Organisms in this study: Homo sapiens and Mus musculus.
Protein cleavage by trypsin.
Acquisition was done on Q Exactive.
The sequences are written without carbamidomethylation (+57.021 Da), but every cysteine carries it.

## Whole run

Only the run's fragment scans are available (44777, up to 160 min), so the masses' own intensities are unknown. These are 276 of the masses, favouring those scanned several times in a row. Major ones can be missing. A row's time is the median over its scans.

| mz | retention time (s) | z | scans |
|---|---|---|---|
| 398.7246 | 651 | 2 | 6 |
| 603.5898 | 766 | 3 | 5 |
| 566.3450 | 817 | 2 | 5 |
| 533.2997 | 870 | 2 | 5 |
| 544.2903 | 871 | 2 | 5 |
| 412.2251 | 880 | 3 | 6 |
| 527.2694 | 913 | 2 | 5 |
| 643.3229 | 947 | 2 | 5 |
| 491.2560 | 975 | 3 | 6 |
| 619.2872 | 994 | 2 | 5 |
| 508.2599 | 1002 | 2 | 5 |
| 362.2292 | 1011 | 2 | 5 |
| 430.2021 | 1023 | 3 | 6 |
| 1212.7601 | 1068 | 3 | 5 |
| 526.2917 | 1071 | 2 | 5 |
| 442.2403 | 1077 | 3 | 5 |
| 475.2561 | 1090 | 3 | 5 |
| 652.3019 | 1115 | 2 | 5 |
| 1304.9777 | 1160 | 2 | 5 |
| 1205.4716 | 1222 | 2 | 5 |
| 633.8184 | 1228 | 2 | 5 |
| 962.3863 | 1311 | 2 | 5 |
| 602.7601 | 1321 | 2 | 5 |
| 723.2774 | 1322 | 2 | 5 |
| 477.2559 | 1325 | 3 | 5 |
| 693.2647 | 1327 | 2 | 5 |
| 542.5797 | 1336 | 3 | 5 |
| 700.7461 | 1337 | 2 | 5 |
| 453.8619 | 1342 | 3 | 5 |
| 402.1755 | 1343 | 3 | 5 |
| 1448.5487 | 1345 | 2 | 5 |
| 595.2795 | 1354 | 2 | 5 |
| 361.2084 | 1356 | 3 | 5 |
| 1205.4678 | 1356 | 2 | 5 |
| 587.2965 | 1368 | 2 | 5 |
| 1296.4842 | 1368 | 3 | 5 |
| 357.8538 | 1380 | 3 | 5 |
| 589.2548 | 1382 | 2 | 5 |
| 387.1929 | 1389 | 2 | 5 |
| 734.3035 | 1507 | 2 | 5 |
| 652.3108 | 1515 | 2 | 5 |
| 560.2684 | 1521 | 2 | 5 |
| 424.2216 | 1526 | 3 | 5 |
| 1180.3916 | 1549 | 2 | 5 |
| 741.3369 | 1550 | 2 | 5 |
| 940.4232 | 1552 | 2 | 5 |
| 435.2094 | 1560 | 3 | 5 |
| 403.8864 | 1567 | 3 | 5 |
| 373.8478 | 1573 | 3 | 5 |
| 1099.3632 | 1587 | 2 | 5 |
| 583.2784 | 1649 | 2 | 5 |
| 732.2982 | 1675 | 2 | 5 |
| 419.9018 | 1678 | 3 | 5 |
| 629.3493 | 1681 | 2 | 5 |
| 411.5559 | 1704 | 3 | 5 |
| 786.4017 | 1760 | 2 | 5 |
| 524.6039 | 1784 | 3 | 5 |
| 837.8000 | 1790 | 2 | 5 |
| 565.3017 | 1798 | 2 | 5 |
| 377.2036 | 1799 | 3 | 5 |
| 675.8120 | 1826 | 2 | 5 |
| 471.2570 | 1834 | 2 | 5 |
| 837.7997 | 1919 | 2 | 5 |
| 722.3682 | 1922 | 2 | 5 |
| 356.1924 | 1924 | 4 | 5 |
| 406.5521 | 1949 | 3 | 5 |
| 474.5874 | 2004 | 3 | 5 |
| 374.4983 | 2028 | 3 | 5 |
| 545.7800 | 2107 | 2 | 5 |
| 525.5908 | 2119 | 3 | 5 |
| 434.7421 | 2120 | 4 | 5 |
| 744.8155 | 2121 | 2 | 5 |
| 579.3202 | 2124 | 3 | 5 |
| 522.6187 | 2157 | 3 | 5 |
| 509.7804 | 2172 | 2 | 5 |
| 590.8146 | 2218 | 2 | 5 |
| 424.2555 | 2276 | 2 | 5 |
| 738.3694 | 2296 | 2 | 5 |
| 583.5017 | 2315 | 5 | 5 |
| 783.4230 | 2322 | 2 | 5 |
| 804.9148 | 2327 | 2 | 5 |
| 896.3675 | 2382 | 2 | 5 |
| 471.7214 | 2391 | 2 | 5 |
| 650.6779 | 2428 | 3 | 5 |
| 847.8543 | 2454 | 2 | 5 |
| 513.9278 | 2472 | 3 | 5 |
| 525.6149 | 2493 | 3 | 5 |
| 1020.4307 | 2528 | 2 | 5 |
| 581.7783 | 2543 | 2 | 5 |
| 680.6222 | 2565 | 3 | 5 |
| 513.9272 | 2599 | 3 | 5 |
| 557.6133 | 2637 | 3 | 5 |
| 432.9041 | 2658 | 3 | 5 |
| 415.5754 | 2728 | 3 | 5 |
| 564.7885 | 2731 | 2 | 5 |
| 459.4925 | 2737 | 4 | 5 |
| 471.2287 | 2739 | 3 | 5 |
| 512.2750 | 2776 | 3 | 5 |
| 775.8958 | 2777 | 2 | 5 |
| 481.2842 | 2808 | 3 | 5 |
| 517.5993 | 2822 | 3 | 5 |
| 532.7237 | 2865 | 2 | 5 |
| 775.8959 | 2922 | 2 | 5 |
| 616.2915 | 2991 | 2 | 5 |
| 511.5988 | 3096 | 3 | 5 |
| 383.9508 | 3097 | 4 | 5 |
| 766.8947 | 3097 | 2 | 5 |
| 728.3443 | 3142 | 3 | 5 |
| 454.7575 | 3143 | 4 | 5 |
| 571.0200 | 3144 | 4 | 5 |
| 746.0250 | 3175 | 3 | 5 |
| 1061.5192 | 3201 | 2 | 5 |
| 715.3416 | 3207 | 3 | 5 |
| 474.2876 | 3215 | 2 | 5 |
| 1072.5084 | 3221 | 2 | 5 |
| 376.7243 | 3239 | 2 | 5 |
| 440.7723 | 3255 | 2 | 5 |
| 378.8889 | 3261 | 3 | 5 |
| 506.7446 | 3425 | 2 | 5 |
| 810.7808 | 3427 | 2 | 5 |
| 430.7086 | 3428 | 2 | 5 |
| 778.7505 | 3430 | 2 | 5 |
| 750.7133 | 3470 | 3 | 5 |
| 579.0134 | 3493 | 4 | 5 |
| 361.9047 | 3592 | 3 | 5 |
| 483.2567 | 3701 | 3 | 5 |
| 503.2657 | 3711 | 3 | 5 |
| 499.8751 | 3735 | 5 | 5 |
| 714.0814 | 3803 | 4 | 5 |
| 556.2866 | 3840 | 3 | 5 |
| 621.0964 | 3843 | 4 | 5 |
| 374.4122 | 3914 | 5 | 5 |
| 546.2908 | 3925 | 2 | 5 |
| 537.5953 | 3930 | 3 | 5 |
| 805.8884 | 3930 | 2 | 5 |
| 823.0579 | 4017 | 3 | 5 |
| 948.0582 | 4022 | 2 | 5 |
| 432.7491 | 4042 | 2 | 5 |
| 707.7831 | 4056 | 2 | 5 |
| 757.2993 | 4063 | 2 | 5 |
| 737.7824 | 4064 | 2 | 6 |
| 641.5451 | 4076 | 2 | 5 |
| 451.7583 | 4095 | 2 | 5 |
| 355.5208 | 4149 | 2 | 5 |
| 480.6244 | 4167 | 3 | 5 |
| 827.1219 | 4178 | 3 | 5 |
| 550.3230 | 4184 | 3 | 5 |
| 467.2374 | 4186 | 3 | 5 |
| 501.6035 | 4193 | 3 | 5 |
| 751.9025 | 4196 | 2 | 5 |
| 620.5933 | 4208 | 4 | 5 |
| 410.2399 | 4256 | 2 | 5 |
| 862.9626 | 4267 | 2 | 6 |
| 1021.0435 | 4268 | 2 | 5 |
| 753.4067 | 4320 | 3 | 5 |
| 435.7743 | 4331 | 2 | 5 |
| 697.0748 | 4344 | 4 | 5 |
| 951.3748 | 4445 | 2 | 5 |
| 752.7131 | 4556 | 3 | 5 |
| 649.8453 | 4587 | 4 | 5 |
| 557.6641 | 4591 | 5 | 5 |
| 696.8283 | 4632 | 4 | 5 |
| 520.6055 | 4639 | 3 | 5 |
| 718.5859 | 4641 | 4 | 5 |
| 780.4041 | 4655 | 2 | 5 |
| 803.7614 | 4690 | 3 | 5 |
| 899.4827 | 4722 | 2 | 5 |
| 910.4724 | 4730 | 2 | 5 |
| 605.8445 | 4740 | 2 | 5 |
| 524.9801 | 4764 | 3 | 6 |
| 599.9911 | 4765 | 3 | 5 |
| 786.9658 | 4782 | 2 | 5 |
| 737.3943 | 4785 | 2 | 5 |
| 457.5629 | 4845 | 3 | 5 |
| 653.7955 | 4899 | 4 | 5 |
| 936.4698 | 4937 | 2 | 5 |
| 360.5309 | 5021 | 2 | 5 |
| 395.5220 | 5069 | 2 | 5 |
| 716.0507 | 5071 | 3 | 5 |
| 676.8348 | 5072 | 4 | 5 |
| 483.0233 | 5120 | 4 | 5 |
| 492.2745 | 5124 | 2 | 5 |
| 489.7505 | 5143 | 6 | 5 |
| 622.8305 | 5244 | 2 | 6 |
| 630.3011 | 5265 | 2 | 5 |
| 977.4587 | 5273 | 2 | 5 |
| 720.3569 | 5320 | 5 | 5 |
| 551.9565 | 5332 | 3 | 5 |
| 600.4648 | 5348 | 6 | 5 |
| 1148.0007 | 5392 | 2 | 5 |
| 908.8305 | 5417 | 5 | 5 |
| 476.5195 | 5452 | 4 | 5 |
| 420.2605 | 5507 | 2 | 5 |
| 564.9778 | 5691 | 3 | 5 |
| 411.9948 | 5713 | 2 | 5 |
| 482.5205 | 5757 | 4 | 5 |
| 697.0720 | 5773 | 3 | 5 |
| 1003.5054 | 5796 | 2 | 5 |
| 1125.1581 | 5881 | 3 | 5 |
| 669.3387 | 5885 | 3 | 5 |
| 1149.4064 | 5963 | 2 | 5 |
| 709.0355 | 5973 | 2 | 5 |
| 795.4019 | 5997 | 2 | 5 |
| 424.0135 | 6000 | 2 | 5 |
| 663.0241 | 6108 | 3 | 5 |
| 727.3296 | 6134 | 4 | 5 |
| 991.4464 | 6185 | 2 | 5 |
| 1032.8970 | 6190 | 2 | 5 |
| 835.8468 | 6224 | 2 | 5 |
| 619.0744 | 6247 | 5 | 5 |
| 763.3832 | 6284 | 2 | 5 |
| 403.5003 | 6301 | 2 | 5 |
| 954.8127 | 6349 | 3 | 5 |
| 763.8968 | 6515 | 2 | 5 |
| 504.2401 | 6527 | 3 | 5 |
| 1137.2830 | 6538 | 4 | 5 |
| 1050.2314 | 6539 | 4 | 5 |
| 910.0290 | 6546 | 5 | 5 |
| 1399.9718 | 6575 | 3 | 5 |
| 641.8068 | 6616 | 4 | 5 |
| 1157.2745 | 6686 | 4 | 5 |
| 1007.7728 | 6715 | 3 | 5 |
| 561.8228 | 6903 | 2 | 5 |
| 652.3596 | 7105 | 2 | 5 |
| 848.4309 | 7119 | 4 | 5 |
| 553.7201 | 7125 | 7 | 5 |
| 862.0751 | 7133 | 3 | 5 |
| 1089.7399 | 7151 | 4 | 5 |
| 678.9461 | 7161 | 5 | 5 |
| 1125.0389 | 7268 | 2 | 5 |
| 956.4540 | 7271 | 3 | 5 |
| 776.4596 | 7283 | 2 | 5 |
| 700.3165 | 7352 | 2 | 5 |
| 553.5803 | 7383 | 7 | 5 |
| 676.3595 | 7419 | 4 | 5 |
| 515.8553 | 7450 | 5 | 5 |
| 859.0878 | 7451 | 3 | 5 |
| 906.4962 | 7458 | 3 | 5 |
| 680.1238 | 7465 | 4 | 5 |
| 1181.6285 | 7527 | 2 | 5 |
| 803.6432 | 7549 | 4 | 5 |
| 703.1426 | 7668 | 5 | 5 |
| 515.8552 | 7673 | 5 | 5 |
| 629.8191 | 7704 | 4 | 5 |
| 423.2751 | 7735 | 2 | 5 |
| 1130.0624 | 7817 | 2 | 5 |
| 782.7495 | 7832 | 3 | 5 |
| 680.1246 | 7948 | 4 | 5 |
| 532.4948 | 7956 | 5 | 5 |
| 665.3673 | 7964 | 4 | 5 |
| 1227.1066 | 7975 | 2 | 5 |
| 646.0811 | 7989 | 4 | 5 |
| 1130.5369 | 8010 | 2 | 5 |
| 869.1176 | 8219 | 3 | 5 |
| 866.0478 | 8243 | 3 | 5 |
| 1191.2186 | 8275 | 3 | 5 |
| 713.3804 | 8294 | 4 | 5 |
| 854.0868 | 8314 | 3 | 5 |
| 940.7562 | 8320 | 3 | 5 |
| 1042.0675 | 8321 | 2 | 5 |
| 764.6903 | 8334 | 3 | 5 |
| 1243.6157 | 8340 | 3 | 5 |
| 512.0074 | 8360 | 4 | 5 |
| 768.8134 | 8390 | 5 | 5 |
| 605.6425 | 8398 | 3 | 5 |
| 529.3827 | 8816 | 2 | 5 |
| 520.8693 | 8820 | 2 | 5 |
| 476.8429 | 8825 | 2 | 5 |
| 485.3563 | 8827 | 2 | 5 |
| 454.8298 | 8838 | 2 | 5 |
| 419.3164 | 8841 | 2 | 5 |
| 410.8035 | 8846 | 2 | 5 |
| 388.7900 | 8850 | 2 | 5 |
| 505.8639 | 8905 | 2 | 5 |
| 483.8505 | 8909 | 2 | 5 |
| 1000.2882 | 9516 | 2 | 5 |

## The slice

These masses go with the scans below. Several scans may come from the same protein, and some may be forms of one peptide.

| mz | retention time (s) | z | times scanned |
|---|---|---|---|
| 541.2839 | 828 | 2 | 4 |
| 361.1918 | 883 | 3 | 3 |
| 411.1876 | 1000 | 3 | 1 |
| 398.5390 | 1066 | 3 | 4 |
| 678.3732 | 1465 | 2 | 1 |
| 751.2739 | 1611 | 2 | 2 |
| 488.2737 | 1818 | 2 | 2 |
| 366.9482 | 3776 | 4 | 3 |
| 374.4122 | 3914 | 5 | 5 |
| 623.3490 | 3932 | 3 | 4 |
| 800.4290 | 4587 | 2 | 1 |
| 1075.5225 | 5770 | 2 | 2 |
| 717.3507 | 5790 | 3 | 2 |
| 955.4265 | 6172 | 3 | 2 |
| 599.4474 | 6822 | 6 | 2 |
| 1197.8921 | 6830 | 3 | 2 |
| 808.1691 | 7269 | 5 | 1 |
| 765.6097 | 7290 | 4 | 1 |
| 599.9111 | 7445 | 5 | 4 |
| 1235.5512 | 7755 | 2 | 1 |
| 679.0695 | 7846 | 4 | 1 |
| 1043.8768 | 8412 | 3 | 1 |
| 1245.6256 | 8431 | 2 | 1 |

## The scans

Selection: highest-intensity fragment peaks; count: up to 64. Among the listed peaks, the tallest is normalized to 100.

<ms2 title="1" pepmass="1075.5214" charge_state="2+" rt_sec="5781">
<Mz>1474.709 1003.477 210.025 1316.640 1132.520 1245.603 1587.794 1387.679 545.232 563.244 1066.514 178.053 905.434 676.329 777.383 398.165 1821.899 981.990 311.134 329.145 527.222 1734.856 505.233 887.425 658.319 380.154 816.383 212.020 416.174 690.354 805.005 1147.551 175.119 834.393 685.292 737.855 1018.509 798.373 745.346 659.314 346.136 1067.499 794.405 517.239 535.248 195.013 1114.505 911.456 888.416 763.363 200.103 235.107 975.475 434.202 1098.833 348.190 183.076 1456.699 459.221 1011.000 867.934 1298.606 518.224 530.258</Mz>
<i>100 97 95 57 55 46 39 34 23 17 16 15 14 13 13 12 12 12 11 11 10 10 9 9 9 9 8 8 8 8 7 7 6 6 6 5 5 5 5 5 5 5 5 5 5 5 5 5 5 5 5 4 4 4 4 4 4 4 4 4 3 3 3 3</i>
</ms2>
Ranking:
#1 EAQSFISAAIEPESGKSNER - 99%
Source protein: Splicing regulatory glutamine/lysine-rich protein 1 (SREK1, Q8WXA9, Homo sapiens)
Peak identities: 1474.709 y(14) | 1003.477 y(9) | 1316.640 y(12) | 1132.520 y(10) | 1245.603 y(11) | 1587.794 y(15) | 1387.679 y(13) | 545.232 b(5)-H2O | 563.244 b(5) | 1066.514 parent-H2O++ | 905.434 b(9) | 676.329 b(6) | 777.383 y(7) | 398.165 b(4)-H2O | 1821.899 y(17) | 311.134 b(3)-H2O | 329.145 b(3) | 1734.856 y(16) | 505.233 y(4) | 887.425 b(9)-H2O | 658.319 b(6)-H2O | 816.383 b(8)-H2O | 416.174 b(4) | 690.354 y(6) | 1147.551 b(11) | 175.119 y(1) | 834.393 b(8) | 737.855 y(14)++ | 1018.509 b(10) | 745.346 b(7)-H2O | 794.405 y(15)++ | 535.248 a(5) | 1114.505 y(10)-H2O | 911.456 y(17)++ | 888.416 b(9)-NH3 | 763.363 b(7) | 200.103 internal AQ | 235.107 internal SF | 975.475 y(18)++ | 434.202 internal AQSF | 348.190 internal SFI | 183.076 b(2)-H2O | 1456.699 y(14)-H2O | 459.221 internal KSNE | 1011.000 y(19)++ | 867.934 y(16)++

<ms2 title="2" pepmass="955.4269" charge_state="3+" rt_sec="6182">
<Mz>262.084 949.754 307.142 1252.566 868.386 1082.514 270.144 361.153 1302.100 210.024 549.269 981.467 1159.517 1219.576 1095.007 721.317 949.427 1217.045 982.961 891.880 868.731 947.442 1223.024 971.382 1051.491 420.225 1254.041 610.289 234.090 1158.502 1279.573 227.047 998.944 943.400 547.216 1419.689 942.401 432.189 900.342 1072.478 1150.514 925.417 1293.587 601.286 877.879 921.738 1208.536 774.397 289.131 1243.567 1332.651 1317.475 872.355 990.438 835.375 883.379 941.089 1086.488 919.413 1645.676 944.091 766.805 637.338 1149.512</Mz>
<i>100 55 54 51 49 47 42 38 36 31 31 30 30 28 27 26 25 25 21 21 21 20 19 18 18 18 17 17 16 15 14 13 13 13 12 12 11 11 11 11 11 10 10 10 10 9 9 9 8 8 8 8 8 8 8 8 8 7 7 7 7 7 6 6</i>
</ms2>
Ranking:
#1 TCVADESHAGCEKSLHTLFGDELCK - 99%
Source protein: Albumin (ALB, P02769, Bos taurus), a common contaminant
Peak identities: 262.084 b(2) | 949.754 parent-NH3+++ | 307.142 y(2) | 1252.566 y(22)++ | 868.386 y(7) | 1082.514 y(9) | 361.153 b(3) | 1302.100 y(23)++ | 549.269 y(4) | 981.467 y(8) | 1159.517 y(20)++ | 1219.576 y(10) | 1095.007 y(19)++ | 721.317 y(6) | 949.427 parent-H2O+++ | 1217.045 y(21)++ | 982.961 y(17)++ | 891.880 b(16)++ | 947.442 y(16)++ | 1223.024 b(22)++ | 971.382 b(9) | 1051.491 y(18)++ | 420.225 y(3) | 610.289 y(10)++ | 234.090 a(2) | 1158.502 b(21)++ | 1279.573 b(23)++ | 998.944 b(18)++ | 547.216 b(5) | 1419.689 y(12) | 942.401 b(17)++ | 432.189 b(4) | 900.342 b(8) | 1072.478 b(19)++ | 1150.514 y(20)-H2O++ | 1293.587 y(23)-NH3++ | 601.286 y(10)-H2O++ | 921.738 y(24)+++ | 1208.536 y(21)-NH3++ | 774.397 y(13)++ | 289.131 y(2)-H2O | 1332.651 y(11) | 1317.475 b(12) | 872.355 a(8) | 990.438 b(18)-NH3++ | 835.375 y(22)+++ | 1086.488 y(19)-NH3++ | 1645.676 b(15) | 766.805 b(14)++

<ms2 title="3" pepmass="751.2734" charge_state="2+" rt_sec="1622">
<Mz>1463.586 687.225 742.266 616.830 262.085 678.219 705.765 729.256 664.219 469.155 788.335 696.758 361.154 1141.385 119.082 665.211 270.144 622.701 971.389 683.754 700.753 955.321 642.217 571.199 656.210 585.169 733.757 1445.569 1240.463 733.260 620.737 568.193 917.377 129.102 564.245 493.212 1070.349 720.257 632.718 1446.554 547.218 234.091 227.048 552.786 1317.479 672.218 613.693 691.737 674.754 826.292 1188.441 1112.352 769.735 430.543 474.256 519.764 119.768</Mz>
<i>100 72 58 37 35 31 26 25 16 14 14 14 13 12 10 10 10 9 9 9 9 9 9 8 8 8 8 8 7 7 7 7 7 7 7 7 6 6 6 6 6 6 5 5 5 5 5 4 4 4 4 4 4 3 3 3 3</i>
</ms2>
Relative to scan 2, the neutral mass is about 1362.73 Da lighter. Recurring here: scan 2's b(2) and b(3). Moved by the same mass, divided by the ion's charge: scan 2's y(22)++ to 571.199 (y(10)++ here), y(23)++ to 620.737 (y(11)++ here).
Ranking:
#1 TCVADESHAGCEK with a calcium ion in place of two protons (+37.947 Da); the site is not settled - 90%
Source protein: Albumin (ALB, P02769, Bos taurus), a common contaminant
Peak identities: 742.266 parent-H2O++ | 262.085 b(2) | 678.219 b(12)++ | 788.335 y(7) | 361.154 b(3) | 1141.385 y(10) | 700.753 y(12)++ | 571.199 y(10)++ | 585.169 b(5) | 1240.463 y(11) | 620.737 y(11)++ | 917.377 y(8) | 129.102 y(1)-H2O | 564.245 y(5) | 493.212 y(4) | 1070.349 y(9) | 547.218 y(5)-NH3 | 234.091 a(2) | 613.693 b(11)++ | 691.737 y(12)-H2O++

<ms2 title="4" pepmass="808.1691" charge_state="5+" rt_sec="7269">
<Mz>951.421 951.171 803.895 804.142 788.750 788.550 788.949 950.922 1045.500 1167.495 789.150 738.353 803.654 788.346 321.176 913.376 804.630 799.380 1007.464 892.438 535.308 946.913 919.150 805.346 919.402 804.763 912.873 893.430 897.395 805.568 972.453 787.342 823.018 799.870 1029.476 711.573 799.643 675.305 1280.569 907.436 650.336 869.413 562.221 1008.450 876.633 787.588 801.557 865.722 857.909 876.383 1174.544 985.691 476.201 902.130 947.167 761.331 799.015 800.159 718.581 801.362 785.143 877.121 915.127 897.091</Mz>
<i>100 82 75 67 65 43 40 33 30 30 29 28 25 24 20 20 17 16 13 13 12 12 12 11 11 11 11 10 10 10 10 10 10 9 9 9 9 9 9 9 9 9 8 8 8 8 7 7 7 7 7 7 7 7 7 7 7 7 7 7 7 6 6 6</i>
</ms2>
Ranking:
#1 VHKECCHGDLLECADDRADLAKYICDNQDTISSK - 90%
Source protein: Albumin (ALB, P02769, Bos taurus), a common contaminant
Peak identities: 788.750 y(33)^5 2nd isotope | 788.550 y(33)^5 isotope | 788.949 y(33)^5 3rd isotope | 1167.495 y(10) | 738.353 y(19)+++ | 788.346 y(33)^5 | 321.176 y(3) | 913.376 b(15)++ isotope | 1007.464 y(9) | 892.438 y(8) | 535.308 y(5) | 804.763 parent-NH3^5 | 912.873 b(15)++ | 1029.476 y(27)+++ | 675.305 b(11)++ | 1280.569 y(11) | 650.336 y(6) | 869.413 y(15)-H2O++ | 562.221 b(9)++ | 476.201 b(7)++ | 761.331 b(19)+++ | 799.015 b(20)+++

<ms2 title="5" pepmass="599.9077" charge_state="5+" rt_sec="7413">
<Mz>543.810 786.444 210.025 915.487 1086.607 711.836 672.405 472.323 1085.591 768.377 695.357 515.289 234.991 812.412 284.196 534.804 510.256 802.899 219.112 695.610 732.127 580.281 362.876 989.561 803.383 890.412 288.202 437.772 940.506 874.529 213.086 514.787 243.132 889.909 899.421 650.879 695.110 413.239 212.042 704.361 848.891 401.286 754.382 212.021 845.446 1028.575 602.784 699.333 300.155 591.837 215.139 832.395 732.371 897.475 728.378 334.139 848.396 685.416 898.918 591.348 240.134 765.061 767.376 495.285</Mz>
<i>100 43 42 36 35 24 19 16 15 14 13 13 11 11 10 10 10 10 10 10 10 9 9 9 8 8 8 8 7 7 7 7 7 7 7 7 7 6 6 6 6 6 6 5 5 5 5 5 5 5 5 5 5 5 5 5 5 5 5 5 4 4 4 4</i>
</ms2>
Ranking:
#1 AFDEKLFTFHADICTLPDTEKQIKK - 90%
Source protein: Albumin (ALB, P02769, Bos taurus), a common contaminant
Peak identities: 543.810 y(9)++ | 1086.607 y(9) | 711.836 b(12)++ | 768.377 b(13)++ | 534.804 y(9)-H2O++ | 219.112 b(2) | 362.876 y(9)+++ | 989.561 y(8) | 890.412 b(15)-NH3++ | 437.772 y(7)++ | 874.529 y(7) | 889.909 b(15)-H2O++ | 899.421 b(15)++ isotope | 650.879 y(11)++ | 704.361 b(6) | 848.891 b(14)++ isotope | 699.333 internal PDTEKQ | 300.155 internal ADI | 591.837 y(10)-NH3++ | 334.139 b(3) | 848.396 b(14)++ | 898.918 b(15)++ | 591.348 y(10)-H2O++ | 495.285 y(8)++

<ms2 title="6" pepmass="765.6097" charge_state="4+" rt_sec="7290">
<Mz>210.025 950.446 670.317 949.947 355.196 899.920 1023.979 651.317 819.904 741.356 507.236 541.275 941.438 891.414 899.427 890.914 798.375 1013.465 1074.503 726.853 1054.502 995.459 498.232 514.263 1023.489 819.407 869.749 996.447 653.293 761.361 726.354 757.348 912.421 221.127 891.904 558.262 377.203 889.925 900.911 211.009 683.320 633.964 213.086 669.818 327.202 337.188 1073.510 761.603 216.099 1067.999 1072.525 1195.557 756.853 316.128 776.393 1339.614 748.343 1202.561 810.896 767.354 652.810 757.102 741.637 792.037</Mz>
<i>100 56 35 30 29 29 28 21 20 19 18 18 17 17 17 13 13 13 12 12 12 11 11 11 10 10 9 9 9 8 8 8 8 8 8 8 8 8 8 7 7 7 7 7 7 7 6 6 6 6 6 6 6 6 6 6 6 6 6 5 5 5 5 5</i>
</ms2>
Ranking:
#1 EK(ac)WQQGNTFTCSVLHEGLHNHHTEK - 50%
#2 (ac)-EKWQQGNTFTCSVLHEGLHNHHTEK - 40%
The site of the modification is ambiguous.
Peak identities for the leading candidate: 950.446 y(16)++ isotope | 949.947 y(16)++ | 899.920 y(15)++ isotope | 651.317 y(5) | 941.438 y(16)-NH3++ | 891.414 y(15)-NH3++ isotope | 899.427 y(15)++ | 890.914 y(15)-NH3++ | 726.853 y(12)++ isotope | 1054.502 y(9)-H2O | 514.263 y(4) | 1023.489 y(17)++ | 819.407 y(14)++ | 996.447 b(8)-H2O | 761.361 parent-NH3++++ | 726.354 y(12)++ | 377.203 y(3) | 669.818 y(11)++ | 1072.525 y(9) | 748.343 y(6)-NH3 | 810.896 y(14)-NH3++

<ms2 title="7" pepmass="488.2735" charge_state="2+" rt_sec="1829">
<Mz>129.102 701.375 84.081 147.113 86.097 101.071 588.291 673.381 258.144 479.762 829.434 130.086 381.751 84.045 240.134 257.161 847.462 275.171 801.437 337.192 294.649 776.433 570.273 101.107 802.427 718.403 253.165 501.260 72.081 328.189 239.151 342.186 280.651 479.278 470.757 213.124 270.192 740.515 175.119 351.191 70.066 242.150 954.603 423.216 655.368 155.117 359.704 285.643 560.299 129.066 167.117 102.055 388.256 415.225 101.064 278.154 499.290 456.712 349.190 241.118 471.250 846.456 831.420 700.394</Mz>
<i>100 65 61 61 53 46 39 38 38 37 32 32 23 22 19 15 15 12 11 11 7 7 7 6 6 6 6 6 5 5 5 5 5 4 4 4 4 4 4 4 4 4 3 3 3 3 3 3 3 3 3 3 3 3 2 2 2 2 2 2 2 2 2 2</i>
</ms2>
Ranking:
#1 LRCASIQK - 99%
Source protein: Albumin (ALB, P02769, Bos taurus), a common contaminant
Peak identities: 129.102 y(1)-H2O | 701.375 b(6) | 84.081 Imm-K-NH3 | 147.113 y(1) | 86.097 Imm-L/I | 101.071 Imm-Q | 588.291 b(5) | 673.381 a(6) | 258.144 y(2)-NH3 | 479.762 parent-NH3++ | 829.434 b(7) | 130.086 y(1)-NH3 | 84.045 Imm-Q-NH3 | 257.161 y(2)-H2O | 275.171 y(2) | 801.437 a(7) | 294.649 b(5)++ | 101.107 Imm-K | 253.165 b(2)-NH3 | 501.260 b(4) | 342.186 b(6)-H2O++ | 270.192 b(2) | 351.191 b(6)++ | 242.150 internal IQ | 423.216 y(7)-NH3++ | 285.643 b(5)-H2O++ | 560.299 a(5) | 388.256 y(3) | 415.225 b(7)++

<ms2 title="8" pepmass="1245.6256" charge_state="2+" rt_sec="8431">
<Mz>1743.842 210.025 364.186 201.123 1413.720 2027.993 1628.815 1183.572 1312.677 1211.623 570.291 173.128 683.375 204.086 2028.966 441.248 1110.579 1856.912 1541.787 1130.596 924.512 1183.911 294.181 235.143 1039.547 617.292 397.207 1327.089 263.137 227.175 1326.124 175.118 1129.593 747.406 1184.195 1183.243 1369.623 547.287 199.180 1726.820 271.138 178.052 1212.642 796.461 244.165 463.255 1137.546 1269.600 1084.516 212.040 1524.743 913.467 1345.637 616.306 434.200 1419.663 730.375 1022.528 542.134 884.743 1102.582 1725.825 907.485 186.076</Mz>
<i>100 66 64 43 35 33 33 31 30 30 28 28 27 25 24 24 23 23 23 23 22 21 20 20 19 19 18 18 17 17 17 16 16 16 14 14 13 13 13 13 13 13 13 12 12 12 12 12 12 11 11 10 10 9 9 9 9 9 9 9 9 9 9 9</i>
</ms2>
Ranking:
#1 TVYVGNLN(deam)SQTTTADQLLEFFK - 99%
Source protein: Splicing regulatory glutamine/lysine-rich protein 1 (SREK1, Q8WXA9, Homo sapiens)
Peak identities: 1743.842 y(15) | 364.186 b(3) | 201.123 b(2) | 1413.720 y(12) | 2027.993 y(18) | 1628.815 y(14) | 1312.677 y(11) | 1211.623 y(10) | 570.291 y(4) | 173.128 a(2) | 683.375 y(5) | 441.248 y(3) | 1110.579 y(9) | 1856.912 y(16) | 1541.787 y(13) | 924.512 y(7) | 294.181 y(2) | 235.143 internal VY-CO | 1039.547 y(8) | 617.292 b(6)-NH3 | 263.137 internal VY | 227.175 internal LL | 747.406 b(7) | 199.180 internal LL-CO | 1726.820 y(15)-NH3 | 271.138 internal VGN | 796.461 y(6) | 463.255 b(4) | 1524.743 y(13)-NH3 | 616.306 b(6)-H2O | 434.200 internal YVGN | 730.375 b(7)-NH3 | 1022.528 y(8)-NH3 | 1725.825 y(15)-H2O | 907.485 y(7)-NH3

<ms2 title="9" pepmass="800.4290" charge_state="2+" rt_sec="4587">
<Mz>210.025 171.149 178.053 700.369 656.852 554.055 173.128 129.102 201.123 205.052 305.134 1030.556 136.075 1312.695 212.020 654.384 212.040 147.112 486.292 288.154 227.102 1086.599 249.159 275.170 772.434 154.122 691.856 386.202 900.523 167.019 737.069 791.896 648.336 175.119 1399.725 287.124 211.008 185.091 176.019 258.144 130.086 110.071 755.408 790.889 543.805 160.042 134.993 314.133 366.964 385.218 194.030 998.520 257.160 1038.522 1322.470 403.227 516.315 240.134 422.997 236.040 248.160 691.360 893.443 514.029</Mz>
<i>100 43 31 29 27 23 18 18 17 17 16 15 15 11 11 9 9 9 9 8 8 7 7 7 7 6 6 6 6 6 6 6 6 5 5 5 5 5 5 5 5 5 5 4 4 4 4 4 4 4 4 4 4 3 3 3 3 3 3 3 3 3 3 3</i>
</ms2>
Ranking:
#1 SISPEWKQQLQQK - 99%
Source protein: Unconventional myosin-Ic (MYO1C, O00159, Homo sapiens)
Peak identities: 700.369 y(11)++ | 656.852 y(10)++ | 173.128 a(2) | 129.102 y(1)-H2O | 201.123 b(2) | 1312.695 y(10) | 147.112 y(1) | 288.154 b(3) | 1086.599 y(8) | 275.170 y(2) | 772.434 y(6) | 691.856 y(11)-NH3++ | 386.202 y(3)-NH3 | 900.523 y(7) | 648.336 y(10)-NH3++ | 1399.725 y(11) | 258.144 y(2)-NH3 | 130.086 y(1)-NH3 | 755.408 y(6)-NH3 | 543.805 y(8)++ | 314.133 internal SPE | 385.218 y(3)-H2O | 257.160 y(2)-H2O | 403.227 y(3) | 516.315 y(4) | 691.360 y(11)-H2O++

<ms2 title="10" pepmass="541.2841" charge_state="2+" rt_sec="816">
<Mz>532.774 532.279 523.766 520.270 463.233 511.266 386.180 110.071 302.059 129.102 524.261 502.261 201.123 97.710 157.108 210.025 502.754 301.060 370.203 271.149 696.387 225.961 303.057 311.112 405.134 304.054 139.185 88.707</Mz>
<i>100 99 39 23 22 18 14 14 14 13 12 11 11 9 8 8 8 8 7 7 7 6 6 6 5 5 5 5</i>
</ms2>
Ranking:
#1 RNDRGPGGPR - 90%
Source protein: Ras GTPase-activating protein-binding protein 2 (G3BP2, Q9UN86, Homo sapiens)
Peak identities: 532.774 parent-NH3++ | 532.279 parent-H2O++ | 463.233 y(9)++ | 386.180 b(3) | 524.261 b(4)-H2O | 157.108 y(1)-H2O | 271.149 b(2) | 696.387 y(7)

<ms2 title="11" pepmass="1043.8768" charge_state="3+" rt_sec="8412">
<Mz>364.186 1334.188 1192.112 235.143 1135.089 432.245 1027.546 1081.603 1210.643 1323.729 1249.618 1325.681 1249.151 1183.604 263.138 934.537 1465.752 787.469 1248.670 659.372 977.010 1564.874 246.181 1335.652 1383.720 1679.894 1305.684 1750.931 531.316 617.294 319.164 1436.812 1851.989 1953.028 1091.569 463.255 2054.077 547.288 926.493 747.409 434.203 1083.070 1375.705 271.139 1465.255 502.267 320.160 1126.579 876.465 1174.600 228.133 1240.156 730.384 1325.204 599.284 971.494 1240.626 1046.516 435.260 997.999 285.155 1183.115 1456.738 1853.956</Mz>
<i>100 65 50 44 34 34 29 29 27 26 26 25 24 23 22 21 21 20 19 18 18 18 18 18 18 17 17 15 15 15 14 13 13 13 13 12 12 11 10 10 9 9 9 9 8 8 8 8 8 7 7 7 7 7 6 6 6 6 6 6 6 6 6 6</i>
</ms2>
Compared with scan 8, the neutral mass is about 639.37 Da heavier. The peaks in common include scan 8's b(3), b(4) and b(7).
Ranking:
#1 TVYVGNLNSQTTTADQLLEFFKQVGEVK - 99%
Source protein: Splicing regulatory glutamine/lysine-rich protein 1 (SREK1, Q8WXA9, Homo sapiens)
Peak identities: 364.186 b(3) | 1334.188 y(24)++ | 1192.112 y(21)++ | 235.143 internal VY-CO | 1135.089 y(20)++ | 432.245 y(4) | 1027.546 y(18)++ | 1081.603 y(9) | 1210.643 y(10) | 1323.729 y(11) | 1325.681 y(24)-NH3++ | 1183.604 y(21)-NH3++ | 263.138 internal VY | 934.537 y(8) | 1465.752 y(26)++ isotope | 787.469 y(7) | 1248.670 y(22)++ | 659.372 y(6) | 977.010 y(17)++ | 1564.874 y(13) | 246.181 y(2) | 1383.720 y(25)++ | 1679.894 y(14) | 1305.684 y(23)++ | 1750.931 y(15) | 531.316 y(5) | 617.294 b(6)-NH3 | 1436.812 y(12) | 1851.989 y(16) | 1953.028 y(17) | 1091.569 y(19)++ | 463.255 b(4) | 2054.077 y(18) | 926.493 y(16)++ | 747.409 b(7) | 434.203 internal YVGN | 1083.070 y(19)-NH3++ | 271.139 internal VGN | 1465.255 y(26)++ | 502.267 b(5)-H2O | 320.160 internal YVG | 1126.579 y(20)-NH3++ | 228.133 internal NL | 1240.156 y(22)-NH3++ | 730.384 b(7)-NH3 | 435.260 a(4) | 285.155 internal GNL | 1183.115 y(21)-H2O++ | 1456.738 y(26)-NH3++

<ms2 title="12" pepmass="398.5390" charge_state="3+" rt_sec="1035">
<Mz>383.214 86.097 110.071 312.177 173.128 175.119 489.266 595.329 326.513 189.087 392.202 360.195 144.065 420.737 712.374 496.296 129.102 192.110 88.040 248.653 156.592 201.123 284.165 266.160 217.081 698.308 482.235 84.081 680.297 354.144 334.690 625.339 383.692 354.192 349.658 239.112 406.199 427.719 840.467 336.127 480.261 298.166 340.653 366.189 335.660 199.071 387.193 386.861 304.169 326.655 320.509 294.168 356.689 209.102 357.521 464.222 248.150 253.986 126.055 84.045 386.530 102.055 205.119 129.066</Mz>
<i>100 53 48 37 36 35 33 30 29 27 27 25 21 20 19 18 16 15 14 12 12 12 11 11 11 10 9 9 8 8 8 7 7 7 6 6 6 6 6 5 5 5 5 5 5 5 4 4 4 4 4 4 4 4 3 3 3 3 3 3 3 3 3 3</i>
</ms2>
Ranking:
#1 DTHKSEIAHR - 99%
Source protein: Albumin (ALB, P02769, Bos taurus), a common contaminant
Peak identities: 383.214 y(3) | 86.097 Imm-L/I | 110.071 Imm-H | 312.177 y(2) | 175.119 y(1) | 489.266 y(8)++ | 326.513 y(8)+++ | 189.087 a(2) | 360.195 y(9)+++ | 420.737 y(7)++ | 712.374 y(6) | 496.296 y(4) | 192.110 y(3)++ | 88.040 a(1) | 248.653 y(4)++ | 156.592 y(2)++ | 266.160 internal HK | 217.081 b(2) | 698.308 b(6) | 482.235 b(4) | 84.081 Imm-K-NH3 | 680.297 b(6)-H2O | 354.144 b(3) | 625.339 y(5) | 349.658 b(6)++ | 239.112 internal TH | 406.199 b(7)++ | 840.467 y(7) | 336.127 b(3)-H2O | 480.261 y(8)-H2O++ | 340.653 b(6)-H2O++ | 366.189 y(3)-NH3 | 199.071 b(2)-H2O | 304.169 y(5)-H2O++ | 294.168 y(2)-H2O | 356.689 y(6)++ | 209.102 internal AH | 464.222 b(4)-H2O | 84.045 Imm-E-H2O | 102.055 Imm-E

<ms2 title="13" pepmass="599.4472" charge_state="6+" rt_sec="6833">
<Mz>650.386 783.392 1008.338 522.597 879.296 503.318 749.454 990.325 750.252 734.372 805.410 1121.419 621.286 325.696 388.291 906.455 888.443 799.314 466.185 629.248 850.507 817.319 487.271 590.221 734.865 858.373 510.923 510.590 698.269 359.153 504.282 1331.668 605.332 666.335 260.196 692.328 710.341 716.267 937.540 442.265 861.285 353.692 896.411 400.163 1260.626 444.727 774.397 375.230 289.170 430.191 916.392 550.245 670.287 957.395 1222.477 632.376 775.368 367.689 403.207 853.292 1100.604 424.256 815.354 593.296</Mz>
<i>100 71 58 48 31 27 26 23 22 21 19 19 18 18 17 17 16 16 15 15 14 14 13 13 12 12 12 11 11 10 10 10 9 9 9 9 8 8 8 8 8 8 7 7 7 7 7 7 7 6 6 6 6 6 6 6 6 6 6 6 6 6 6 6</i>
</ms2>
Ranking:
#1 LAKEYEATLEECCAKDDPHACYSTVFDKLK - 99%
Source protein: Albumin (ALB, P02769, Bos taurus), a common contaminant
Peak identities: 650.386 y(5) | 783.392 y(13)++ | 522.597 y(13)+++ | 503.318 y(4) | 749.454 y(6) | 734.372 b(6) | 805.410 b(7) | 325.696 y(5)++ | 388.291 y(3) | 906.455 b(8) | 888.443 b(8)-H2O | 466.185 internal PHAC | 629.248 internal PHACY | 850.507 y(7) | 734.865 y(12)++ | 858.373 y(21)+++ | 359.153 internal KDD | 504.282 internal FDKL | 1331.668 y(11) | 605.332 b(5) | 666.335 y(11)++ | 260.196 y(2) | 937.540 y(8) | 442.265 b(4) | 1260.626 y(10) | 444.727 b(8)-H2O++ | 375.230 y(6)++ | 430.191 internal AKDD | 632.376 y(5)-H2O | 367.689 b(6)++ | 403.207 b(7)++ | 1100.604 y(9) | 424.256 b(4)-H2O | 815.354 y(20)+++

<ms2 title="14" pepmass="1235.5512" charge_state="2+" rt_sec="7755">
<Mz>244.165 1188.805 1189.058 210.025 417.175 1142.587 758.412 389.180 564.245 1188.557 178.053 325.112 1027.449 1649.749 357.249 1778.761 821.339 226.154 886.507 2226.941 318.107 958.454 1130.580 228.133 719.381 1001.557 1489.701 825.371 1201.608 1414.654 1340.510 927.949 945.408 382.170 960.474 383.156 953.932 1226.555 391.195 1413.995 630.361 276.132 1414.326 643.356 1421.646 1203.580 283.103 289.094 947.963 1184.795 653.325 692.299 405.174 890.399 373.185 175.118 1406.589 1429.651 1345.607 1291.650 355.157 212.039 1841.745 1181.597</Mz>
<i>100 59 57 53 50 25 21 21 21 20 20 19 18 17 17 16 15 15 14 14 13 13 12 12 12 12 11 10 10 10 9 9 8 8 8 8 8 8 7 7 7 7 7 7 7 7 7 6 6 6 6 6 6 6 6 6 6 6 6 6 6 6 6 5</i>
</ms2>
Ranking:
#1 YN(-nh3)GVFQECCQAEDKGACLLPK - 70%
#2 none of these - 30%
Source protein: Albumin (ALB, P02769, Bos taurus), a common contaminant, if the peptide is right
Peak identities: 244.165 y(2) | 417.175 b(4) | 758.412 y(7) | 389.180 a(4) | 564.245 b(5) | 1027.449 y(17)++ | 1649.749 y(14) | 357.249 y(3) | 1778.761 y(15) | 821.339 b(7) | 226.154 y(2)-H2O | 886.507 y(8) | 2226.941 b(19) | 318.107 b(3) | 1130.580 y(10) | 1001.557 y(9) | 1489.701 y(13) | 825.371 y(14)++ | 1201.608 y(11) | 1340.510 b(11) | 945.408 y(16)-NH3++ | 953.932 y(16)++ | 1226.555 parent-H2O++ | 630.361 y(5) | 276.132 internal FQ | 289.094 internal CQ | 692.299 b(6) | 405.174 internal FQE

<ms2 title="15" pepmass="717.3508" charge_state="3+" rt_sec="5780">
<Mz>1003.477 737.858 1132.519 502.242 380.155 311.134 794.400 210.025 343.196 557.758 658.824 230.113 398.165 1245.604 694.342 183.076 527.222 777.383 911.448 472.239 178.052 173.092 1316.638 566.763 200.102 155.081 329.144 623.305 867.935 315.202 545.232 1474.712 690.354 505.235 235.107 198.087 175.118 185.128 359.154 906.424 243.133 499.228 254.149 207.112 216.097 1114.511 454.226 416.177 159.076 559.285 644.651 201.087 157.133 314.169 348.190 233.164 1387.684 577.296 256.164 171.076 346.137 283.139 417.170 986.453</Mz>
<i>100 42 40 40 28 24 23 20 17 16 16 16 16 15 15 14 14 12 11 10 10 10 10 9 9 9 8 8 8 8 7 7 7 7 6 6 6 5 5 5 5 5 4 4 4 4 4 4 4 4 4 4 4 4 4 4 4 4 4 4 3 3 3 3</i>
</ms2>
Same neutral mass as scan 1, in a different charge state and at about the same time. Recurring here: that scan's y(11), y(12), y(13), y(14), y(14)++, y(15)++, y(16)++ and y(17)++.
Ranking:
#1 EAQSFISAAIEPESGKSNER - 99%
Source protein: Splicing regulatory glutamine/lysine-rich protein 1 (SREK1, Q8WXA9, Homo sapiens)
Peak identities: 1003.477 y(9) | 737.858 y(14)++ | 1132.519 y(10) | 502.242 y(9)++ | 311.134 b(3)-H2O | 794.400 y(15)++ | 343.196 internal ISAA | 557.758 y(10)-H2O++ | 658.824 y(12)++ | 230.113 internal SAA | 398.165 b(4)-H2O | 1245.604 y(11) | 694.342 y(13)++ | 183.076 b(2)-H2O | 777.383 y(7) | 911.448 y(17)++ | 173.092 a(2) | 1316.638 y(12) | 566.763 y(10)++ | 200.102 internal AQ | 329.144 b(3) | 623.305 y(11)++ | 867.935 y(16)++ | 545.232 b(5)-H2O | 1474.712 y(14) | 690.354 y(6) | 505.235 y(4) | 235.107 internal SF | 198.087 internal QS-H2O | 175.118 y(1) | 185.128 internal AI | 906.424 y(8) | 243.133 internal IE | 207.112 internal SF-CO | 216.097 internal QS | 1114.511 y(10)-H2O | 416.177 b(4) | 159.076 internal SA | 201.087 b(2) | 157.133 internal AI-CO | 314.169 internal AIE | 348.190 internal SFI | 1387.684 y(13) | 256.164 internal AAI | 986.453 y(9)-NH3

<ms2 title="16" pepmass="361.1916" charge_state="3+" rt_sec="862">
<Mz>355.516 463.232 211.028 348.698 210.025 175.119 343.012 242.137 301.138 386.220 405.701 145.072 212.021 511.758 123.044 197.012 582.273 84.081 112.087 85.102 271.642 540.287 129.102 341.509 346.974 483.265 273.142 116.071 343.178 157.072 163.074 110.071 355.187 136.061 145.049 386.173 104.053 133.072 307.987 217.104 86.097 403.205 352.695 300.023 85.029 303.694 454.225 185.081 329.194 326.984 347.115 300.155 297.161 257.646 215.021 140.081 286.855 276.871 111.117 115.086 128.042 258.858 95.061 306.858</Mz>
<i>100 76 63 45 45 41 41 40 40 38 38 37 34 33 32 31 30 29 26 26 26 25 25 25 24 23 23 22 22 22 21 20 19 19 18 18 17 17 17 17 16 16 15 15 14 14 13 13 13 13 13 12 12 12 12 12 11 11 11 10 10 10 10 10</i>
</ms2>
Ranking:
#1 RNDRGPGGPR - 99%
Source protein: Ras GTPase-activating protein-binding protein 2 (G3BP2, Q9UN86, Homo sapiens)
Peak identities: 355.516 parent-NH3+++ | 463.232 y(9)++ | 348.698 y(7)++ | 175.119 y(1) | 242.137 y(5)++ | 405.701 b(8)++ | 582.273 b(5)-NH3 | 112.087 Imm-R-NH3 | 271.642 b(4)++ | 540.287 y(6) | 483.265 y(5) | 355.187 parent-H2O+++ | 386.173 b(3) | 454.225 b(9)++ | 185.081 b(3)-NH3++ | 329.194 y(3) | 300.155 b(5)++

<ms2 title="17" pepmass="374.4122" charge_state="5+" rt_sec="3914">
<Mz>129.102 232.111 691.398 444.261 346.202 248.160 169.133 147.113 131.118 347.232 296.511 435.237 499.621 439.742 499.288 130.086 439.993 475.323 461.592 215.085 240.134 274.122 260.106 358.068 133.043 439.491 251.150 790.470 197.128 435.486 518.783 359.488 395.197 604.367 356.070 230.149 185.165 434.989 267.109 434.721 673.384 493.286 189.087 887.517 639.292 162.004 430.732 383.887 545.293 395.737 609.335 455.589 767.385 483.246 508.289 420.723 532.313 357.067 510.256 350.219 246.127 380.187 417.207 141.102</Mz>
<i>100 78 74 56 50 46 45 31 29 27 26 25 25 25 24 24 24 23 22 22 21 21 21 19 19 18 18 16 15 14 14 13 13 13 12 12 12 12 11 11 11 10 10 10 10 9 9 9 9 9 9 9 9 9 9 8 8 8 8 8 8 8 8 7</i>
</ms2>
Ranking:
#1 LCVLHEKTPVSEKVTK - 99%
Source protein: Albumin (ALB, P02769, Bos taurus), a common contaminant
Peak identities: 129.102 y(1)-H2O | 691.398 y(6) | 444.261 y(8)++ | 346.202 y(6)++ | 248.160 y(2) | 147.113 y(1) | 347.232 y(3) | 296.511 y(8)+++ | 499.621 y(13)+++ isotope | 499.288 y(13)+++ | 130.086 y(1)-NH3 | 475.323 y(4) | 461.592 y(12)+++ | 274.122 b(2) | 133.043 Imm-C(cam) | 790.470 y(7) | 604.367 y(5) | 230.149 y(2)-H2O | 673.384 y(6)-H2O | 887.517 y(8) | 395.737 y(7)++ | 508.289 internal LHEK | 532.313 y(14)+++ | 350.219 internal VLH | 246.127 a(2)

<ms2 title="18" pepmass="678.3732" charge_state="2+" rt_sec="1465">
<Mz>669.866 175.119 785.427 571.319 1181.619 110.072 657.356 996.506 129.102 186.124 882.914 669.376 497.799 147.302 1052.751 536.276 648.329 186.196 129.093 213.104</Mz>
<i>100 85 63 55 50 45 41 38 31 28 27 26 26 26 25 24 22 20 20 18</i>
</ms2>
Ranking:
#1 VIRSDGAPAEGKR - 90%
Source protein: THO complex subunit 5 (THOC5, Q13769, Homo sapiens)
Peak identities: 669.866 parent-NH3++ | 175.119 y(1) | 785.427 y(8) | 571.319 b(5) | 1181.619 b(12) | 657.356 y(6) | 996.506 b(10) | 186.124 internal GK | 669.376 parent-H2O++

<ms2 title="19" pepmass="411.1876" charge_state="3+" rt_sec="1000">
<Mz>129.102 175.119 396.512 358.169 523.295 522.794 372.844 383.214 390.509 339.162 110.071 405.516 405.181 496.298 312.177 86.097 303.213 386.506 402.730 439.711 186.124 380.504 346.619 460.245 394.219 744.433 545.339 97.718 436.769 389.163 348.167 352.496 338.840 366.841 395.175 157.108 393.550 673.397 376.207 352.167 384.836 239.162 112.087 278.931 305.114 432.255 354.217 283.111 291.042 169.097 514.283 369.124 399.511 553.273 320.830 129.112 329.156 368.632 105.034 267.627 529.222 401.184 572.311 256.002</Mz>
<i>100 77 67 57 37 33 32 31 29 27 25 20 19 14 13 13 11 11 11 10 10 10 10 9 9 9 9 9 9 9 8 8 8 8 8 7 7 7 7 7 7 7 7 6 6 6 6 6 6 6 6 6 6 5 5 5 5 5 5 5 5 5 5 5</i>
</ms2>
Compared with scan 12, this peptide measures about 37.95 Da heavier. Shared peaks include scan 12's y(1), y(2), y(3) and y(4). Moved by the same mass, divided by the ion's charge: scan 12's b(6)++ to 368.632, y(7)++ to 439.711, y(8)+++ to 339.162, y(9)+++ to 372.844.
Ranking:
#1 DTHKSEIAHR with a calcium ion in place of two protons (+37.947 Da) (unlocalised) - 90%
Source protein: Albumin (ALB, P02769, Bos taurus), a common contaminant
Peak identities: 175.119 y(1) | 372.844 y(9)+++ | 383.214 y(3) | 339.162 y(8)+++ | 110.071 Imm-H | 405.516 parent-NH3+++ | 405.181 parent-H2O+++ | 496.298 y(4) | 312.177 y(2) | 86.097 Imm-L/I | 439.711 y(7)++ | 157.108 y(1)-H2O | 112.087 Imm-R-NH3 | 129.112 Imm-R | 368.632 b(6)++ | 529.222 b(9)++

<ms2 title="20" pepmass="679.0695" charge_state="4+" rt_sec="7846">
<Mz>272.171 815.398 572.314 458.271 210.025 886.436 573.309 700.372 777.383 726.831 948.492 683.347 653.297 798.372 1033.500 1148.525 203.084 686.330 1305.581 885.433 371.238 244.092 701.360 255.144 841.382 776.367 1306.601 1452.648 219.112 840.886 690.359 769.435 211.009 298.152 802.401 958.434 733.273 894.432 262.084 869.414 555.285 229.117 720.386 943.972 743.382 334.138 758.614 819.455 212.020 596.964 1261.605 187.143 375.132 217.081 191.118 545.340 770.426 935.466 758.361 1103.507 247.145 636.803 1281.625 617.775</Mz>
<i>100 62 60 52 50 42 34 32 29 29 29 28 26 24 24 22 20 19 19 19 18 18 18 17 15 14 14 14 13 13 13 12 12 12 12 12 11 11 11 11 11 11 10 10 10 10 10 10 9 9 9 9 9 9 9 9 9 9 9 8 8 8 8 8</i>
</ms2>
Ranking:
#1 MAGDETQPTRFAFVEFADQNSVPR - 99%
Source protein: Splicing regulatory glutamine/lysine-rich protein 1 (SREK1, Q8WXA9, Homo sapiens)
Peak identities: 272.171 y(2) | 815.398 y(7) | 572.314 y(5) | 458.271 y(4) | 886.436 y(8) | 573.309 internal PTRFA | 700.372 y(6) | 726.831 b(13)++ | 683.347 y(6)-NH3 | 653.297 b(12)++ | 798.372 y(7)-NH3 | 1033.500 y(9) | 203.084 b(2) | 1305.581 b(12) | 371.238 y(3) | 244.092 internal DQ | 255.144 y(2)-NH3 | 841.382 b(15)++ isotope | 776.367 b(14)++ | 1452.648 b(13) | 219.112 internal FA | 840.886 b(15)++ | 733.273 b(7) | 869.414 y(8)-NH3 | 555.285 y(5)-NH3 | 229.117 internal VE | 334.138 internal FAD | 1261.605 y(11) | 375.132 b(4) | 191.118 internal FA-CO | 247.145 internal FV | 617.775 b(11)++

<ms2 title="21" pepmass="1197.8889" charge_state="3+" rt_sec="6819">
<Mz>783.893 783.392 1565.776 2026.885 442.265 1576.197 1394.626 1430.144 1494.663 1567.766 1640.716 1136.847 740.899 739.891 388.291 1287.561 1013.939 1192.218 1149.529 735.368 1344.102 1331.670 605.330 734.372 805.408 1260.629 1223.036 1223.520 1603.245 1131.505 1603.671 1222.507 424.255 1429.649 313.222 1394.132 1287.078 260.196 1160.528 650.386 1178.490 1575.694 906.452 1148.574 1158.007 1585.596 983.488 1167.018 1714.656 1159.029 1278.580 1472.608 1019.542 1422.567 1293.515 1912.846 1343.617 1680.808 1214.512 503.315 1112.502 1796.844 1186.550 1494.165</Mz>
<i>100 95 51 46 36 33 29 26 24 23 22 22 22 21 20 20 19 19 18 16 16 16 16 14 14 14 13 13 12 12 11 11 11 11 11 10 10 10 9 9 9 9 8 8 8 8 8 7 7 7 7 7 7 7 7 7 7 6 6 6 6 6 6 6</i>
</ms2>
The same neutral mass as scan 13, at another charge and at about the same time. Recurring here: scan 13's b(8), y(2), y(3), y(4), y(5), y(10), y(11) and y(13)++.
Ranking:
#1 LAKEYEATLEECCAKDDPHACYSTVFDKLK - 99%
Source protein: Albumin (ALB, P02769, Bos taurus), a common contaminant
Peak identities: 783.893 y(13)++ isotope | 783.392 y(13)++ | 1565.776 y(13) | 2026.885 b(17) | 442.265 b(4) | 1394.626 y(23)++ isotope | 1430.144 y(24)++ isotope | 388.291 y(3) | 1013.939 b(17)++ | 1192.218 parent-NH3+++ | 1331.670 y(11) | 605.330 b(5) | 734.372 b(6) | 805.408 b(7) | 1260.629 y(10) | 424.255 b(4)-H2O | 1429.649 y(24)++ | 313.222 b(3) | 1394.132 y(23)++ | 260.196 y(2) | 650.386 y(5) | 1575.694 y(26)++ | 906.452 b(8) | 1148.574 b(10) | 1158.007 y(19)++ | 1019.542 b(9) | 1343.617 y(22)++ | 1680.808 y(14) | 503.315 y(4) | 1494.165 y(25)++

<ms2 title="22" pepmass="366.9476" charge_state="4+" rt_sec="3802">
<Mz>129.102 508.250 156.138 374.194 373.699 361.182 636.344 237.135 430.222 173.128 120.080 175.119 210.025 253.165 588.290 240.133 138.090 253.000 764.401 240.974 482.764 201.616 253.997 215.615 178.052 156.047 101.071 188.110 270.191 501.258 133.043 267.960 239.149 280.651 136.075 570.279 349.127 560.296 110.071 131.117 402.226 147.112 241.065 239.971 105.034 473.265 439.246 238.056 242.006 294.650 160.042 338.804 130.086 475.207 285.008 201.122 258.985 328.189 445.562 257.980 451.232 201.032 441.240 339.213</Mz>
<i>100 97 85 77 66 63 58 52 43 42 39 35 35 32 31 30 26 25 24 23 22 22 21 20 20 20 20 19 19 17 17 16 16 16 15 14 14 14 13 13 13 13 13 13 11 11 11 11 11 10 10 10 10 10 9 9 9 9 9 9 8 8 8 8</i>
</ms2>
Against scan 7, this peptide measures about 489.23 Da heavier. Shared peaks include scan 7's b(2), b(4), b(5) and b(5)++. Shifted by that mass: scan 7's y(1) to 636.344 (y(5) here), y(2) to 764.401 (y(6) here).
Ranking:
#1 LRCASIQKFGER - 99%
Source protein: Albumin (ALB, P02769, Bos taurus), a common contaminant
Peak identities: 508.250 y(4) | 374.194 y(6)-NH3++ | 373.699 y(6)-H2O++ | 361.182 y(3) | 636.344 y(5) | 430.222 b(3) | 173.128 internal SI-CO | 120.080 Imm-F | 175.119 y(1) | 253.165 b(2)-NH3 | 588.290 b(5) | 764.401 y(6) | 482.764 y(8)++ | 215.615 b(3)++ | 101.071 Imm-Q | 270.191 b(2) | 501.258 b(4) | 133.043 Imm-C(cam) | 570.279 b(5)-H2O | 560.296 a(5) | 402.226 a(3) | 473.265 a(4) | 439.246 y(7)++ | 294.650 b(5)++ | 475.207 internal RCAS | 201.122 internal SI | 451.232 y(11)+++

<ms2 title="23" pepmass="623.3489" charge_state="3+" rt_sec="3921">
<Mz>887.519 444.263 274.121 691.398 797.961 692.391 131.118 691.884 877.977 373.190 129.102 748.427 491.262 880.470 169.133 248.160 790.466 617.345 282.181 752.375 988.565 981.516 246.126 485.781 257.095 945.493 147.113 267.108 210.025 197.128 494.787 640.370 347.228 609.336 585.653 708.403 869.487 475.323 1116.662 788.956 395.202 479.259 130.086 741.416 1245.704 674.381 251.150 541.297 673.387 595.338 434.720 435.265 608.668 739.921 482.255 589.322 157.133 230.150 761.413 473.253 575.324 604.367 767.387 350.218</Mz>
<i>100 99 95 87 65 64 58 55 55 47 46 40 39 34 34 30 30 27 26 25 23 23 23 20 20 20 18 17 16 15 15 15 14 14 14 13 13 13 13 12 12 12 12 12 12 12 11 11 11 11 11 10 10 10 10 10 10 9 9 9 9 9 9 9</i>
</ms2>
The same neutral mass as scan 17, at another charge and at about the same time. Shared peaks include scan 17's y(2), y(3), y(4), y(5), y(6), y(7), y(8) and y(8)++.
Ranking:
#1 LCVLHEKTPVSEKVTK - 99%
Source protein: Albumin (ALB, P02769, Bos taurus), a common contaminant
Peak identities: 887.519 y(8) | 444.263 y(8)++ | 274.121 b(2) | 691.398 y(6) | 797.961 y(14)++ | 692.391 y(12)++ isotope | 691.884 y(12)++ | 877.977 y(15)++ | 373.190 b(3) | 129.102 y(1)-H2O | 748.427 y(13)++ | 491.262 b(8)++ | 880.470 b(7) | 169.133 internal PV-CO | 248.160 y(2) | 790.466 y(7) | 617.345 parent-H2O+++ | 752.375 b(6) | 988.565 y(9) | 981.516 b(8) | 246.126 a(2) | 485.781 y(9)-H2O++ | 147.113 y(1) | 267.108 internal HE | 197.128 internal PV | 494.787 y(9)++ | 640.370 internal PVSEKV | 347.228 y(3) | 585.653 y(15)+++ | 475.323 y(4) | 1116.662 y(10) | 788.956 y(14)-H2O++ | 395.202 internal HEK | 479.259 internal VLHE | 130.086 y(1)-NH3 | 1245.704 y(11) | 251.150 internal LH | 541.297 internal PVSEK | 673.387 y(6)-H2O | 482.255 b(8)-H2O++ | 589.322 b(10)++ | 230.150 y(2)-H2O | 761.413 b(13)++ | 604.367 y(5) | 350.218 internal VLH

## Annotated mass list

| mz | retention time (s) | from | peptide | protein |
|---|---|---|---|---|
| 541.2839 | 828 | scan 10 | RNDRGPGGPR | G3BP2 |
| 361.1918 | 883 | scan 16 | RNDRGPGGPR | G3BP2 |
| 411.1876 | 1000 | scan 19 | DTHKSEIAHR, carrying a calcium ion in place of two protons (+37.947 Da) at an undetermined site | ALB of Bos taurus, a contaminant |
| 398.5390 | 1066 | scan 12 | DTHKSEIAHR | ALB of Bos taurus, a contaminant |
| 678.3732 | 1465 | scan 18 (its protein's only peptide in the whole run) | VIRSDGAPAEGKR | THOC5 (rests on one peptide) |
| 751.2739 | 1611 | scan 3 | TCVADESHAGCEK + a calcium ion in place of two protons (+37.947 Da) (site open) | ALB of Bos taurus, a contaminant |
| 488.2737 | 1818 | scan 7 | LRCASIQK | ALB of Bos taurus, a contaminant |
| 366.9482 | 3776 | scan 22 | LRCASIQKFGER | ALB of Bos taurus, a contaminant |
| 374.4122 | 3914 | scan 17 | LCVLHEKTPVSEKVTK | ALB of Bos taurus, a contaminant |
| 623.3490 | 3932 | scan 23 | LCVLHEKTPVSEKVTK | ALB of Bos taurus, a contaminant |
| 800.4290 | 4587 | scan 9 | SISPEWKQQLQQK | MYO1C |
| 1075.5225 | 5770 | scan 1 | EAQSFISAAIEPESGKSNER | SREK1 |
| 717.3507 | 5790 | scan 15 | EAQSFISAAIEPESGKSNER | SREK1 |
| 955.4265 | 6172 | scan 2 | TCVADESHAGCEKSLHTLFGDELCK | ALB of Bos taurus, a contaminant |
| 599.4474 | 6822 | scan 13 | LAKEYEATLEECCAKDDPHACYSTVFDKLK | ALB of Bos taurus, a contaminant |
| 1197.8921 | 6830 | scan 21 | LAKEYEATLEECCAKDDPHACYSTVFDKLK | ALB of Bos taurus, a contaminant |
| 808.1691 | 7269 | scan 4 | VHKECCHGDLLECADDRADLAKYICDNQDTISSK | ALB of Bos taurus, a contaminant |
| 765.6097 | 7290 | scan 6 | EK(ac)WQQGNTFTCSVLHEGLHNHHTEK (site uncertain) | - |
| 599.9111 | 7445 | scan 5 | AFDEKLFTFHADICTLPDTEKQIKK | ALB of Bos taurus, a contaminant |
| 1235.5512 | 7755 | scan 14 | YN(-nh3)GVFQECCQAEDKGACLLPK (uncertain) | ALB of Bos taurus, a contaminant, if the peptide is right |
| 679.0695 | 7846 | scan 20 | MAGDETQPTRFAFVEFADQNSVPR | SREK1 |
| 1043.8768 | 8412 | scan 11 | TVYVGNLNSQTTTADQLLEFFKQVGEVK | SREK1 |
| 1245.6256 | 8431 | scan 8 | TVYVGNLN(deam)SQTTTADQLLEFFK | SREK1 |

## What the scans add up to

- Scans 1, 8, 11, 15 and 20: 4 peptides of Splicing regulatory glutamine/lysine-rich protein 1 (SREK1, Q8WXA9, Homo sapiens). These scans cover residues 67-94, 98-121 and 168-187 of its 508 residues.
- Scans 2, 3, 4, 5, 7, 12, 13, 17, 19, 21, 22 and 23: 9 peptides of Albumin (ALB, P02769, Bos taurus), a common contaminant. These scans cover residues 25-34, 76-100, 221-232, 264-297, 372-401, 483-498 and 524-548 of its 607 residues. Scan 14 may belong here too.